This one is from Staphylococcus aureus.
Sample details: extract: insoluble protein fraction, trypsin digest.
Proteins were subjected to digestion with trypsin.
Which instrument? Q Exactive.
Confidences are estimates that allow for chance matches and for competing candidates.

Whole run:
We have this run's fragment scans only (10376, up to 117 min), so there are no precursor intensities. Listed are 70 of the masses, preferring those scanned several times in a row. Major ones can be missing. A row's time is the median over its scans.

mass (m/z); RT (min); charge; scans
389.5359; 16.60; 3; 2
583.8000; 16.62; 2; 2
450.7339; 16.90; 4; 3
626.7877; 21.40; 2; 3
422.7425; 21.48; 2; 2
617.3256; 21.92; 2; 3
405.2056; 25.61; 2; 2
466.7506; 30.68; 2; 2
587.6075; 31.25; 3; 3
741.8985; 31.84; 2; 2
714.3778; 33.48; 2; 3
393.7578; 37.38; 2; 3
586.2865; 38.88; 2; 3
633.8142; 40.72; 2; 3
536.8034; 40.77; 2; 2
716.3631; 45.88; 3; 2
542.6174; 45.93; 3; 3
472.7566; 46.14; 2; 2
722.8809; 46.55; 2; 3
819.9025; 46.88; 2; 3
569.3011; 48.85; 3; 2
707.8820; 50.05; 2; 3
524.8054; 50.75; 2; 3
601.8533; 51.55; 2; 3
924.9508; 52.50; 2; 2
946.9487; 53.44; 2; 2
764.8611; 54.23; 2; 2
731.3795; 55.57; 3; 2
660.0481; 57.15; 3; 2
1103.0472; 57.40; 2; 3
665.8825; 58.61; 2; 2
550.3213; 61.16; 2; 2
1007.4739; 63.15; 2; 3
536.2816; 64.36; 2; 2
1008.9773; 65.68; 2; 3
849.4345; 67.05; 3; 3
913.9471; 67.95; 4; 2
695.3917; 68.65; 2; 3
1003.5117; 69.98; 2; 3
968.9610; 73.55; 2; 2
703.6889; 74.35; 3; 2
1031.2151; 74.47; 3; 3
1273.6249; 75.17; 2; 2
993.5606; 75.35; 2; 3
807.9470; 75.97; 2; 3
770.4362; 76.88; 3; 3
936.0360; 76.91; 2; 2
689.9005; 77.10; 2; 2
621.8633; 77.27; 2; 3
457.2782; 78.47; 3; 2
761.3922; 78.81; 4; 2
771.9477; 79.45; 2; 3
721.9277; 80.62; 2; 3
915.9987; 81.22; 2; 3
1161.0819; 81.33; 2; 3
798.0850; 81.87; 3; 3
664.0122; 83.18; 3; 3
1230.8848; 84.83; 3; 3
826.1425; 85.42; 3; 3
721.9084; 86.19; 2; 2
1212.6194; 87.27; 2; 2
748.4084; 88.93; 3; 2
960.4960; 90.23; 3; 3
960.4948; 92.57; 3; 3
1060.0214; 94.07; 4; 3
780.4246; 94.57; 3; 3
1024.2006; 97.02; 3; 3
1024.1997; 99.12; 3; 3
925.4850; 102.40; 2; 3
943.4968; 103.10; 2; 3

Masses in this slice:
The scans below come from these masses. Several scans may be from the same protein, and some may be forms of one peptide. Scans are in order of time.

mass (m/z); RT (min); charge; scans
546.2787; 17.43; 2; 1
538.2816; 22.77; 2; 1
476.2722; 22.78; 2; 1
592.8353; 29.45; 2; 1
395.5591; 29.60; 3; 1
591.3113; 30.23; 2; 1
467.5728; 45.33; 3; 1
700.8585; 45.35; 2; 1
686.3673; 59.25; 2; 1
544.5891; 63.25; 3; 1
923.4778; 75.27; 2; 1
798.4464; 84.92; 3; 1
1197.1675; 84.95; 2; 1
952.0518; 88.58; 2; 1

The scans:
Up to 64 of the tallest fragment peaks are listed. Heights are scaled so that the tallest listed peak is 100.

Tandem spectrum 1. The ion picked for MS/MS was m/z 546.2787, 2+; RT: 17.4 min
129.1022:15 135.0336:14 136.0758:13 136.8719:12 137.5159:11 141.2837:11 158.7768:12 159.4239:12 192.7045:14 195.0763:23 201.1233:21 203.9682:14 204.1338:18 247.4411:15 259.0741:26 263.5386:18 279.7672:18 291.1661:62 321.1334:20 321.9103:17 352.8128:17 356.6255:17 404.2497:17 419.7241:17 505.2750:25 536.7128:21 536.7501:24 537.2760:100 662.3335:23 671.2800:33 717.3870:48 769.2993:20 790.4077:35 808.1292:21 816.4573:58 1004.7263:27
Possible sequences:
1) QM[Oxidation]VNQAISGK, very high
From: Phosphoenolpyruvate carboxykinase (ATP) (pckA, P0C1S4)
Peak annotations:
m/z 129.1022: y1-H2O
m/z 201.1233: int. IS
m/z 204.1338: y2
m/z 259.0741: b2-NH3
m/z 291.1661: y3
m/z 404.2497: y4
m/z 537.2760: p-H2O++
m/z 671.2800: b6-NH3
m/z 717.3870: y7
m/z 816.4573: y8

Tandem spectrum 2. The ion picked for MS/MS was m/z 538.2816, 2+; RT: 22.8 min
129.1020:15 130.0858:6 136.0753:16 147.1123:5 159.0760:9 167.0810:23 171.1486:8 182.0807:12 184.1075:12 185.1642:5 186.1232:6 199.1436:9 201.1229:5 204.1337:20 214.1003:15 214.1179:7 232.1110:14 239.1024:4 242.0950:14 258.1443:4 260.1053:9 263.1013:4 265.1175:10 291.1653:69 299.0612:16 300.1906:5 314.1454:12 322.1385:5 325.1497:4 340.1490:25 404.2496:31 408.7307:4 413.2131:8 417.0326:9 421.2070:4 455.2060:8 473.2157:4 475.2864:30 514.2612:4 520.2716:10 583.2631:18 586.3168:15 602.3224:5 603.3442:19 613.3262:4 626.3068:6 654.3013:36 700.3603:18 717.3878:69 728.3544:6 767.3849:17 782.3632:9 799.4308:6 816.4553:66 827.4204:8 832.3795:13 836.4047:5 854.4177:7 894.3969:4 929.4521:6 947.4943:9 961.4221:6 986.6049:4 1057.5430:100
Against scan 1, the neutral mass is about 15.99 Da lighter. The peaks in common include scan 1's y2, y3, y4, y7 and y8.
Possible sequences:
1) QMVNQAISGK, very high
From: Phosphoenolpyruvate carboxykinase (ATP) (pckA, P0C1S4)
Peak annotations:
m/z 129.1020: y1-H2O
m/z 130.0858: y1-NH3
m/z 147.1123: y1
m/z 186.1232: y2-H2O
m/z 201.1229: int. IS
m/z 204.1337: y2
m/z 214.1179: int. VN
m/z 232.1110: a2
m/z 242.0950: b2-H2O
m/z 258.1443: int. ISG
m/z 260.1053: b2
m/z 291.1653: y3
m/z 314.1454: int. NQA
m/z 404.2496: y4
m/z 408.7307: y8++
m/z 413.2131: int. VNQA
m/z 455.2060: b4-H2O
m/z 473.2157: b4
m/z 475.2864: y5
m/z 583.2631: b5-H2O
m/z 586.3168: y6-NH3
m/z 603.3442: y6
m/z 654.3013: b6-H2O
m/z 700.3603: y7-NH3
m/z 717.3878: y7
m/z 767.3849: b7-H2O
m/z 799.4308: y8-NH3
m/z 816.4553: y8
m/z 854.4177: b8-H2O
m/z 929.4521: b9
m/z 947.4943: y9

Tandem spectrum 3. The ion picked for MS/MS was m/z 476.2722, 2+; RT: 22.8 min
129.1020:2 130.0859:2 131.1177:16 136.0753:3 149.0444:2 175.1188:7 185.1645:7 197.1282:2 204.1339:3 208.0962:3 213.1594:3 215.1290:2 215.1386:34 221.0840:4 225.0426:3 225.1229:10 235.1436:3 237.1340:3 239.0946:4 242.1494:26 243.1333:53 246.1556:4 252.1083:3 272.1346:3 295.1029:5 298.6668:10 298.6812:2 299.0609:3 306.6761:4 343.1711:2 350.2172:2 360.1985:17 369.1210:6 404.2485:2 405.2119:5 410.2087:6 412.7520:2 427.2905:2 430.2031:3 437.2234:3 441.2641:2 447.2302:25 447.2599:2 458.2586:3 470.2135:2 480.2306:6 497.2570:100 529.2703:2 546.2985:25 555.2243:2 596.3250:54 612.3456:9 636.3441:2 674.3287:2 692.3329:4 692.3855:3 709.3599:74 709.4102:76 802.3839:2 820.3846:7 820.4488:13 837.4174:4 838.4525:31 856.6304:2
Possible sequences:
1) LELVHNAR, very high
From: DegV domain-containing protein SAV1425 (SAV1425, P67370)
Peak annotations:
m/z 175.1188: y1
m/z 185.1645: int. LV-CO
m/z 213.1594: int. LV
m/z 215.1386: a2
m/z 225.1229: b2-H2O
m/z 237.1340: int. VH
m/z 243.1333: b2
m/z 246.1556: y2
m/z 252.1083: int. HN
m/z 298.6668: y5++
m/z 343.1711: y3-NH3
m/z 350.2172: int. LVH
m/z 360.1985: y3
m/z 480.2306: y4-NH3
m/z 497.2570: y4
m/z 596.3250: y5
m/z 692.3855: y6-NH3
m/z 709.4102: y6
m/z 820.4488: y7-H2O
m/z 838.4525: y7
Further peaks fit a co-eluting peptide: LQYVGTNR/2 at m/z 475.76, with b2 242.1494, b3 405.2119, y4 447.2302, y5 546.2985, y6 709.3599, y7 837.4174

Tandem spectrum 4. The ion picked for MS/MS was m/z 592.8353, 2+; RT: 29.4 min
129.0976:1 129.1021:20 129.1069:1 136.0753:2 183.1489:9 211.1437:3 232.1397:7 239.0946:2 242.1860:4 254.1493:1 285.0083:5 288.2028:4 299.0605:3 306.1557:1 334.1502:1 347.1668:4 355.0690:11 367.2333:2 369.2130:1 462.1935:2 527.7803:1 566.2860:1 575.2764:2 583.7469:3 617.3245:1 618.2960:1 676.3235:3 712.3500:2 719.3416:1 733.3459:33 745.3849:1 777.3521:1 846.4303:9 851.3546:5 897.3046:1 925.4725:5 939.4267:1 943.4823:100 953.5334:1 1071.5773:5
Possible sequences:
1) IKPIGTLDDGR, very high
From: DegV domain-containing protein SAV1425 (SAV1425, P67370)
Peak annotations:
m/z 183.1489: int. PI-CO
m/z 211.1437: int. PI
m/z 232.1397: y2
m/z 242.1860: b2
m/z 347.1668: y3
m/z 369.2130: int. PIGT
m/z 462.1935: y4
m/z 527.7803: y10-NH3++
m/z 575.2764: y5
m/z 676.3235: y6
m/z 733.3459: y7
m/z 846.4303: y8
m/z 925.4725: y9-H2O
m/z 943.4823: y9
m/z 953.5334: b9
m/z 1071.5773: y10

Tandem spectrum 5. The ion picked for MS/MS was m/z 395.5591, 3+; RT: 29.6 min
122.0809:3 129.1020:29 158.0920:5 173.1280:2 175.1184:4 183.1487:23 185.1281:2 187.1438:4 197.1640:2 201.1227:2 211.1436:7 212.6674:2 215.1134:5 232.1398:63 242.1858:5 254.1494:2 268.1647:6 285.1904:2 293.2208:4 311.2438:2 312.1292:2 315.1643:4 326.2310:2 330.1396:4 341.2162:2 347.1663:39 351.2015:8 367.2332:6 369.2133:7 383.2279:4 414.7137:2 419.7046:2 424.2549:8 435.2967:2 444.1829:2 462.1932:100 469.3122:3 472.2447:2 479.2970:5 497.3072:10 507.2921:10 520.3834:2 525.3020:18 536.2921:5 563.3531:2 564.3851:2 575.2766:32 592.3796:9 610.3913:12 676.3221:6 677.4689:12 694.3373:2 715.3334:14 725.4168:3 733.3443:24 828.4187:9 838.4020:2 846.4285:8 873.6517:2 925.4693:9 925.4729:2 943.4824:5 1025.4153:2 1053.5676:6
Same neutral mass as scan 4, in a different charge state and at about the same time. The peaks in common include scan 4's y2, y3, y4, y5, y6, y7, y8 and y9.
Possible sequences:
1) IKPIGTLDDGR, very high
From: DegV domain-containing protein SAV1425 (SAV1425, P67370)
Peak annotations:
m/z 158.0920: y1-NH3
m/z 175.1184: y1
m/z 183.1487: int. PI-CO
m/z 211.1436: int. PI
m/z 215.1134: y2-NH3
m/z 232.1398: y2
m/z 242.1858: b2
m/z 268.1647: int. PIG
m/z 311.2438: a3
m/z 315.1643: y9+++
m/z 330.1396: y3-NH3
m/z 347.1663: y3
m/z 369.2133: int. PIGT
m/z 414.7137: y8-H2O++
m/z 435.2967: b4-NH3
m/z 444.1829: y4-H2O
m/z 462.1932: y4
m/z 472.2447: y9++
m/z 536.2921: y10++
m/z 575.2766: y5
m/z 592.3796: b6-H2O
m/z 610.3913: b6
m/z 676.3221: y6
m/z 715.3334: y7-H2O
m/z 733.3443: y7
m/z 828.4187: y8-H2O
m/z 846.4285: y8
m/z 925.4729: y9-H2O
m/z 943.4824: y9
m/z 1053.5676: y10-H2O

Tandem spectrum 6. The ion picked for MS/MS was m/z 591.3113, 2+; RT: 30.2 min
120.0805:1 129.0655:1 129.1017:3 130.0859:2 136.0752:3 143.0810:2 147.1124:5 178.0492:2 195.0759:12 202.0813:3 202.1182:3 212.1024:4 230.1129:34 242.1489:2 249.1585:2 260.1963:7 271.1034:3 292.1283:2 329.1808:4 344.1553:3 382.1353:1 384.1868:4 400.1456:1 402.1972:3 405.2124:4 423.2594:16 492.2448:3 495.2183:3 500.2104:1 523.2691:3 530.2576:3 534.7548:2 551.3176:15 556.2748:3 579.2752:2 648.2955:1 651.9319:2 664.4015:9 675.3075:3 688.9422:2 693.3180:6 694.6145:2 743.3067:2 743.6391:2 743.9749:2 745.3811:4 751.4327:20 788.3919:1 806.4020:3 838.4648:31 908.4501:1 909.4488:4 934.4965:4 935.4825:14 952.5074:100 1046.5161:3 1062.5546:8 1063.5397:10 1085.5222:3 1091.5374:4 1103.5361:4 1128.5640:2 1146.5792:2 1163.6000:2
Possible sequences:
1) TQNSSIQYLK, very high
From: DegV domain-containing protein SAV1425 (SAV1425, P67370)
Peak annotations:
m/z 129.1017: y1-H2O
m/z 130.0859: y1-NH3
m/z 136.0752: immonium Y
m/z 147.1124: y1
m/z 202.0813: int. NS
m/z 202.1182: a2
m/z 212.1024: b2-H2O
m/z 230.1129: b2
m/z 242.1489: int. IQ
m/z 260.1963: y2
m/z 292.1283: int. QY
m/z 329.1808: int. SIQ
m/z 344.1553: b3
m/z 402.1972: int. NSSI
m/z 405.2124: int. IQY
m/z 423.2594: y3
m/z 492.2448: int. SIQY
m/z 500.2104: b5-H2O
m/z 551.3176: y4
m/z 664.4015: y5
m/z 751.4327: y6
m/z 838.4648: y7
m/z 934.4965: y8-H2O
m/z 935.4825: y8-NH3
m/z 952.5074: y8
m/z 1062.5546: y9-H2O
m/z 1063.5397: y9-NH3

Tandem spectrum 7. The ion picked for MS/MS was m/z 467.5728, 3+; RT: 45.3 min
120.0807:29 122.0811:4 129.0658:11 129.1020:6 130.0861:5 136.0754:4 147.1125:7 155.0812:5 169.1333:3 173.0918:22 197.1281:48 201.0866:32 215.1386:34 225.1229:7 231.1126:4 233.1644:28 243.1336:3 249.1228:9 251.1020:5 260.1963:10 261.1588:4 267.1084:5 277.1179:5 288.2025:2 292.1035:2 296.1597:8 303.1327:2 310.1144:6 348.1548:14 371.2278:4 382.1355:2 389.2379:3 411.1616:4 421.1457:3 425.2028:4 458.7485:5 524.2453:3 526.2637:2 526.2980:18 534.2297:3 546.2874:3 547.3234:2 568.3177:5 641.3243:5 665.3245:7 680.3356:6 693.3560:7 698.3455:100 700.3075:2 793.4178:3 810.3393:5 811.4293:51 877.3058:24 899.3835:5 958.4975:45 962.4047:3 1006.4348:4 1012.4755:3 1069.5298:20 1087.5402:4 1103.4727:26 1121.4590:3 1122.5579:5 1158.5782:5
Possible sequences:
1) EIAEFIGDHEIK, very high
From: DegV domain-containing protein SAV1425 (SAV1425, P67370)
Peak annotations:
m/z 120.0807: immonium F
m/z 129.1020: y1-H2O
m/z 130.0861: y1-NH3
m/z 147.1125: y1
m/z 173.0918: int. AE-CO
m/z 201.0866: int. AE
m/z 215.1386: a2
m/z 225.1229: b2-H2O
m/z 233.1644: int. FI-CO
m/z 243.1336: b2
m/z 249.1228: int. EF-CO
m/z 260.1963: y2
m/z 261.1588: int. FI
m/z 267.1084: int. HE
m/z 277.1179: int. EF
m/z 296.1597: b3-H2O
m/z 310.1144: int. GDH
m/z 348.1548: int. AEF
m/z 371.2278: y3-H2O
m/z 382.1355: int. DHE
m/z 389.2379: y3
m/z 425.2028: b4-H2O
m/z 526.2980: y4
m/z 641.3243: y5
m/z 680.3356: y6-H2O
m/z 698.3455: y6
m/z 793.4178: y7-H2O
m/z 811.4293: y7
m/z 958.4975: y8
m/z 1012.4755: b9
m/z 1069.5298: y9-H2O
m/z 1087.5402: y9
m/z 1158.5782: y10

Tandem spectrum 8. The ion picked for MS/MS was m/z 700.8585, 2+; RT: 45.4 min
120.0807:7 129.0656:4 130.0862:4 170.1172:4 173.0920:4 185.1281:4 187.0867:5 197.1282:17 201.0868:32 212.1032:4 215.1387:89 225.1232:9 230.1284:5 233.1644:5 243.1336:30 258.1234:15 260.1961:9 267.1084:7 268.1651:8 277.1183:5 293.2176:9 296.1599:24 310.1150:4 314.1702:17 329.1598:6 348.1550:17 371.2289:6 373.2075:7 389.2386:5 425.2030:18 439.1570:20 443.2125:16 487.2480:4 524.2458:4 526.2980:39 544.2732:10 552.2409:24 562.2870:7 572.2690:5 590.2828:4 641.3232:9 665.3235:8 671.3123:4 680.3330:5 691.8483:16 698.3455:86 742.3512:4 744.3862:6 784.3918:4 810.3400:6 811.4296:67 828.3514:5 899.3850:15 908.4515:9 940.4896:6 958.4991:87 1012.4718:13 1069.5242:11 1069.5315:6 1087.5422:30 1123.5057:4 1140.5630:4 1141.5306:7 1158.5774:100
Same neutral mass as scan 7, at another charge and at about the same time. Shared peaks include scan 7's y3, y4, y5, y6, y7, y8, y9 and y10.
Possible sequences:
1) EIAEFIGDHEIK, very high
From: DegV domain-containing protein SAV1425 (SAV1425, P67370)
Peak annotations:
m/z 120.0807: immonium F
m/z 130.0862: y1-NH3
m/z 173.0920: int. AE-CO
m/z 185.1281: int. IA
m/z 201.0868: int. AE
m/z 215.1387: a2
m/z 225.1232: b2-H2O
m/z 243.1336: b2
m/z 260.1961: y2
m/z 267.1084: int. HE
m/z 277.1183: int. EF
m/z 296.1599: b3-H2O
m/z 310.1150: int. GDH
m/z 314.1702: b3
m/z 348.1550: int. AEF
m/z 371.2289: y3-H2O
m/z 389.2386: y3
m/z 425.2030: b4-H2O
m/z 439.1570: int. GDHE
m/z 443.2125: b4
m/z 526.2980: y4
m/z 544.2732: y9++
m/z 562.2870: a5
m/z 572.2690: b5-H2O
m/z 590.2828: b5
m/z 641.3232: y5
m/z 680.3330: y6-H2O
m/z 691.8483: p-H2O++
m/z 698.3455: y6
m/z 811.4296: y7
m/z 940.4896: y8-H2O
m/z 958.4991: y8
m/z 1012.4718: b9
m/z 1069.5315: y9-H2O
m/z 1087.5422: y9
m/z 1123.5057: b10-H2O
m/z 1140.5630: y10-H2O
m/z 1158.5774: y10

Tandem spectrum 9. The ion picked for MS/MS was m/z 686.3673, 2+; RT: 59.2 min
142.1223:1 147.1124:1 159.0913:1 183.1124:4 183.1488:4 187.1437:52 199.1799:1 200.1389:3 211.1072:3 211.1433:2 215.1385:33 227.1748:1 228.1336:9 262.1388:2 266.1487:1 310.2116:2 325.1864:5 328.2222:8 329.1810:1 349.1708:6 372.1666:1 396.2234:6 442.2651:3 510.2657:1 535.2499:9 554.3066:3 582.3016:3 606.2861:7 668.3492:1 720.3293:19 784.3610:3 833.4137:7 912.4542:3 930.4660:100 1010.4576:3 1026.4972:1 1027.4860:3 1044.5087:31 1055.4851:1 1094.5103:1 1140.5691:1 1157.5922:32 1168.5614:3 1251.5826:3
Possible sequences:
1) TILNPINAWSDK, very high
From: Phosphoenolpyruvate carboxykinase (ATP) (pckA, P0C1S4)
Peak annotations:
m/z 147.1124: y1
m/z 159.0913: immonium W
m/z 183.1488: int. PI-CO
m/z 187.1437: a2
m/z 199.1799: int. IL-CO
m/z 200.1389: int. LN-CO
m/z 211.1433: int. PI
m/z 215.1385: b2
m/z 227.1748: int. IL
m/z 228.1336: int. LN
m/z 262.1388: y2
m/z 310.2116: b3-H2O
m/z 325.1864: int. LNP
m/z 328.2222: b3
m/z 349.1708: y3
m/z 372.1666: int. NAW
m/z 396.2234: int. PINA
m/z 442.2651: b4
m/z 535.2499: y4
m/z 582.3016: int. PINAW
m/z 606.2861: y5
m/z 720.3293: y6
m/z 833.4137: y7
m/z 912.4542: y8-H2O
m/z 930.4660: y8
m/z 1026.4972: y9-H2O
m/z 1027.4860: y9-NH3
m/z 1044.5087: y9
m/z 1140.5691: y10-NH3
m/z 1157.5922: y10

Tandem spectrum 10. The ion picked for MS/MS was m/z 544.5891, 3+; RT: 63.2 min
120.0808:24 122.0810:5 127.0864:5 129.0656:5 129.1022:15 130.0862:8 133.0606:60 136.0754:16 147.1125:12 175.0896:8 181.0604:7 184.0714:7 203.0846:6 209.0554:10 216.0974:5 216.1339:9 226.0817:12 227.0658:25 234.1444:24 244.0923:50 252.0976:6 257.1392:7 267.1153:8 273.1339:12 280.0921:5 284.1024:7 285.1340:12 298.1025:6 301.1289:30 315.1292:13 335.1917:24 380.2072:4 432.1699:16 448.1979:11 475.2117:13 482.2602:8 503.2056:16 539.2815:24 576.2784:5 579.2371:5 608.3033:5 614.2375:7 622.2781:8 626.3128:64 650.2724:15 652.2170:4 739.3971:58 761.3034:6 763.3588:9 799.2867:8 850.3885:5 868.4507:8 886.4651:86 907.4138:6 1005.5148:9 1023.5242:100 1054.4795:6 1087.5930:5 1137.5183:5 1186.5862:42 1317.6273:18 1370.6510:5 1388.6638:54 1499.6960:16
Possible sequences:
1) DQAMYHFLSGFTSK, very high
From: Phosphoenolpyruvate carboxykinase (ATP) (pckA, P0C1S4)
Peak annotations:
m/z 120.0808: immonium F
m/z 129.1022: y1-H2O
m/z 130.0862: y1-NH3
m/z 136.0754: immonium Y
m/z 147.1125: y1
m/z 175.0896: int. AM-CO
m/z 203.0846: int. AM
m/z 216.0974: a2
m/z 216.1339: y2-H2O
m/z 226.0817: b2-H2O
m/z 227.0658: b2-NH3
m/z 234.1444: y2
m/z 244.0923: b2
m/z 257.1392: int. HF-CO
m/z 273.1339: int. YH-CO
m/z 285.1340: int. HF
m/z 298.1025: b3-NH3
m/z 301.1289: int. YH
m/z 315.1292: b3
m/z 335.1917: y3
m/z 432.1699: int. MYH
m/z 448.1979: int. YHF
m/z 482.2602: y4
m/z 503.2056: int. AMYH
m/z 539.2815: y5
m/z 579.2371: int. MYHF
m/z 608.3033: y6-H2O
m/z 626.3128: y6
m/z 739.3971: y7
m/z 868.4507: y8-H2O
m/z 886.4651: y8
m/z 1005.5148: y9-H2O
m/z 1023.5242: y9
m/z 1186.5862: y10
m/z 1317.6273: y11
m/z 1370.6510: y12-H2O
m/z 1388.6638: y12
m/z 1499.6960: y13-NH3

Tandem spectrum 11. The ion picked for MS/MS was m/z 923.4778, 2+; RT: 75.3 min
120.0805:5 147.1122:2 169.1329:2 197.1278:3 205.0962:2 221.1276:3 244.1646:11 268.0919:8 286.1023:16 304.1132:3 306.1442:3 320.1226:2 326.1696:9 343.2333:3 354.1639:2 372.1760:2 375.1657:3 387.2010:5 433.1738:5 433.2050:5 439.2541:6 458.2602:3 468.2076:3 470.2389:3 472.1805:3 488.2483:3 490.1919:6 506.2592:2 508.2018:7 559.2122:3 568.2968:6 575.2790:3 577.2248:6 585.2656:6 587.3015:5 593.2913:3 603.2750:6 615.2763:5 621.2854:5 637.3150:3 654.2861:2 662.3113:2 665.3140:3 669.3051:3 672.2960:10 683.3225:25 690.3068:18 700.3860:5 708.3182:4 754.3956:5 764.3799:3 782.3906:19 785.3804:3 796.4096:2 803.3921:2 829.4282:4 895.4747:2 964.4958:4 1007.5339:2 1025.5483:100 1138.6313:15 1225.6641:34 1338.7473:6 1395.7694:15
Possible sequences:
1) DSTFGLSIPVEIEDVPK, very high
From: Phosphoenolpyruvate carboxykinase (ATP) (pckA, P0C1S4)
Peak annotations:
m/z 120.0805: immonium F
m/z 147.1122: y1
m/z 169.1329: int. PV-CO
m/z 197.1278: int. PV
m/z 205.0962: int. FG
m/z 244.1646: y2
m/z 286.1023: b3-H2O
m/z 304.1132: b3
m/z 306.1442: int. TFG
m/z 326.1696: int. PVE
m/z 343.2333: y3
m/z 354.1639: int. EIE-H2O
m/z 372.1760: int. EIE
m/z 433.1738: b4-H2O
m/z 439.2541: int. IPVE
m/z 458.2602: y4
m/z 490.1919: b5-H2O
m/z 508.2018: b5
m/z 568.2968: int. PVEIE
m/z 587.3015: y5
m/z 593.2913: a6
m/z 603.2750: b6-H2O
m/z 621.2854: b6
m/z 683.3225: int. PVEIED
m/z 690.3068: b7-H2O
m/z 700.3860: y6
m/z 708.3182: b7
m/z 803.3921: b8-H2O
m/z 829.4282: y7
m/z 1007.5339: y9-H2O
m/z 1025.5483: y9
m/z 1138.6313: y10
m/z 1225.6641: y11
m/z 1338.7473: y12
m/z 1395.7694: y13

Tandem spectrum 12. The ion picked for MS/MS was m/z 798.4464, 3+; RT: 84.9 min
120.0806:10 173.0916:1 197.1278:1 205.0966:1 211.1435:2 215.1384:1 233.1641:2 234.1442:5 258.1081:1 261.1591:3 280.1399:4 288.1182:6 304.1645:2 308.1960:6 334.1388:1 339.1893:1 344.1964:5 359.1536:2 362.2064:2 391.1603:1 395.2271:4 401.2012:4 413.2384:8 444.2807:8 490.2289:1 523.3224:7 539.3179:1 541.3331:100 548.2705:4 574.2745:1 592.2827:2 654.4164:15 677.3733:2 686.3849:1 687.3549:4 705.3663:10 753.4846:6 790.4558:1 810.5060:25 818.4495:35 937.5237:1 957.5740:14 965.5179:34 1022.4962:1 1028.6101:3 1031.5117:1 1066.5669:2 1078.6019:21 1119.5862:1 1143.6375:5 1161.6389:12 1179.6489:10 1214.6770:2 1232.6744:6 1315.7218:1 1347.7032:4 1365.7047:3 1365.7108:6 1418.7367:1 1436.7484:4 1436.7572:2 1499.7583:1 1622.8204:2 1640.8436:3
Possible sequences:
1) AAHPNTIIFLTADAFGVIPPISK, very high
From: Phosphoenolpyruvate carboxykinase (ATP) (pckA, P0C1S4)
Peak annotations:
m/z 120.0806: immonium F
m/z 173.0916: int. TA
m/z 197.1278: int. TI-H2O
m/z 205.0966: int. FG
m/z 211.1435: int. IP
m/z 215.1384: int. TI
m/z 233.1641: int. IF-CO
m/z 234.1442: y2
m/z 258.1081: int. ADA
m/z 261.1591: int. IF
m/z 280.1399: b3
m/z 288.1182: int. TAD
m/z 304.1645: int. FGV
m/z 308.1960: int. IPP
m/z 334.1388: int. DAF
m/z 344.1964: int. FLT-H2O
m/z 359.1536: int. TADA
m/z 362.2064: int. FLT
m/z 391.1603: int. DAFG
m/z 395.2271: int. PPIS
m/z 401.2012: int. LTAD
m/z 444.2807: y4
m/z 523.3224: y5-H2O
m/z 539.3179: int. PNTII
m/z 541.3331: y5
m/z 574.2745: b6-H2O
m/z 592.2827: b6
m/z 654.4164: y6
m/z 677.3733: a7
m/z 686.3849: int. PNTIIF
m/z 687.3549: b7-H2O
m/z 705.3663: b7
m/z 753.4846: y7
m/z 790.4558: a8
m/z 810.5060: y8
m/z 818.4495: b8
m/z 937.5237: a9
m/z 957.5740: y9
m/z 965.5179: b9
m/z 1028.6101: y10
m/z 1078.6019: b10
m/z 1143.6375: y11
m/z 1161.6389: y22++
m/z 1179.6489: b11
m/z 1214.6770: y12
m/z 1232.6744: b12-H2O
m/z 1315.7218: y13
m/z 1347.7032: b13-H2O
m/z 1365.7108: b13
m/z 1418.7367: b14-H2O
m/z 1436.7572: b14
m/z 1622.8204: b16-H2O
m/z 1640.8436: b16

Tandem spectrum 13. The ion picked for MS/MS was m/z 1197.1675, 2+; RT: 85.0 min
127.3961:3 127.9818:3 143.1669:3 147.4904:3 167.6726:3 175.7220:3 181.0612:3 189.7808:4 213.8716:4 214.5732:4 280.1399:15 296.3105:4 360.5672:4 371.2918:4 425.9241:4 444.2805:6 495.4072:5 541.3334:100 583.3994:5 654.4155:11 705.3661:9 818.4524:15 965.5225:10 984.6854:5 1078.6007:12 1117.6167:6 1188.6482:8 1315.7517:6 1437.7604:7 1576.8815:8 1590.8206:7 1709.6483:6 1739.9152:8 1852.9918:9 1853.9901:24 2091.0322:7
The same neutral mass as scan 12, at another charge and at about the same time. Shared peaks include that scan's b3, b7, b8, b9, b10, y4, y5 and y6.
Possible sequences:
1) AAHPNTIIFLTADAFGVIPPISK, high
From: Phosphoenolpyruvate carboxykinase (ATP) (pckA, P0C1S4)
Peak annotations:
m/z 280.1399: b3
m/z 444.2805: y4
m/z 541.3334: y5
m/z 654.4155: y6
m/z 705.3661: b7
m/z 818.4524: b8
m/z 965.5225: b9
m/z 1078.6007: b10
m/z 1117.6167: y21-NH3++
m/z 1188.6482: p-NH3++
m/z 1739.9152: b17
m/z 1852.9918: b18

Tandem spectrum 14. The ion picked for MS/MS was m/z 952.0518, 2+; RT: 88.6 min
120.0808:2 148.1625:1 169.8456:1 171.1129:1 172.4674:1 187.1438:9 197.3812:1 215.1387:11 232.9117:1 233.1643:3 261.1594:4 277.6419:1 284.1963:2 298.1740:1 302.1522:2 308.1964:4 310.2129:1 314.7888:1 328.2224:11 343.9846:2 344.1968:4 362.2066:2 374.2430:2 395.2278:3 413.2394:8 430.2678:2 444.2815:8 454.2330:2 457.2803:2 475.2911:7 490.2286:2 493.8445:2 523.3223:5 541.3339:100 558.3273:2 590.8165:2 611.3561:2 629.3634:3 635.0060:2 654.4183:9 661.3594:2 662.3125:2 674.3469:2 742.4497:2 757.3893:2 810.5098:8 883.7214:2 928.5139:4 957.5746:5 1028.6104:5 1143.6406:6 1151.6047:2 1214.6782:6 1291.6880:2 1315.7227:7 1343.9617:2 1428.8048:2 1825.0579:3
Relative to scan 12, the neutral mass is about 490.23 Da lighter. The peaks in common include that scan's y5, y6, y8, y9, y10, y11, y12 and y13. Moved by the same mass: that scan's b7 to 215.1387 (b2 here), b8 to 328.2224 (b3 here), b9 to 475.2911 (b4 here).
Possible sequences:
1) TIIFLTADAFGVIPPISK, very high
From: Phosphoenolpyruvate carboxykinase (ATP) (pckA, P0C1S4)
Peak annotations:
m/z 120.0808: immonium F
m/z 187.1438: a2
m/z 215.1387: b2
m/z 233.1643: int. IF-CO
m/z 261.1594: int. IF
m/z 298.1740: int. PIS
m/z 308.1964: int. IPP
m/z 310.2129: b3-H2O
m/z 328.2224: b3
m/z 344.1968: int. FLT-H2O
m/z 362.2066: int. FLT
m/z 374.2430: int. IIF
m/z 395.2278: int. PPIS
m/z 444.2815: y4
m/z 457.2803: b4-H2O
m/z 475.2911: b4
m/z 523.3223: y5-H2O
m/z 541.3339: y5
m/z 654.4183: y6
m/z 742.4497: b7-H2O
m/z 810.5098: y8
m/z 928.5139: b9-H2O
m/z 957.5746: y9
m/z 1028.6104: y10
m/z 1143.6406: y11
m/z 1214.6782: y12
m/z 1315.7227: y13
m/z 1428.8048: y14

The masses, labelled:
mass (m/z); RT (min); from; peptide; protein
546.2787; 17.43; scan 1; QM[Oxidation]VNQAISGK; pckA
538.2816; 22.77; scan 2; QMVNQAISGK; pckA
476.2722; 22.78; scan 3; LELVHNAR; SAV1425
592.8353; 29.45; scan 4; IKPIGTLDDGR; SAV1425
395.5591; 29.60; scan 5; IKPIGTLDDGR; SAV1425
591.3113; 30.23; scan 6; TQNSSIQYLK; SAV1425
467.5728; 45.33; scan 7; EIAEFIGDHEIK; SAV1425
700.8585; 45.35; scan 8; EIAEFIGDHEIK; SAV1425
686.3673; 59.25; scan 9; TILNPINAWSDK; pckA
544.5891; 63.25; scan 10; DQAMYHFLSGFTSK; pckA
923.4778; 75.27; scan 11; DSTFGLSIPVEIEDVPK; pckA
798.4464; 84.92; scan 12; AAHPNTIIFLTADAFGVIPPISK; pckA
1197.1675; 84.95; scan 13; AAHPNTIIFLTADAFGVIPPISK; pckA
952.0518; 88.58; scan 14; TIIFLTADAFGVIPPISK; pckA

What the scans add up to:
- Scans 1, 2, 9, 10, 11, 12, 13 and 14: 6 peptides of Phosphoenolpyruvate carboxykinase (ATP) (pckA, P0C1S4). These scans cover residues 338-360, 364-377, 448-457 and 466-494 of its 530 residues.
- Scans 3, 4, 5, 6, 7 and 8: 4 peptides of DegV domain-containing protein SAV1425 (SAV1425, P67370). These scans cover residues 184-212 and 214-225 of its 279 residues.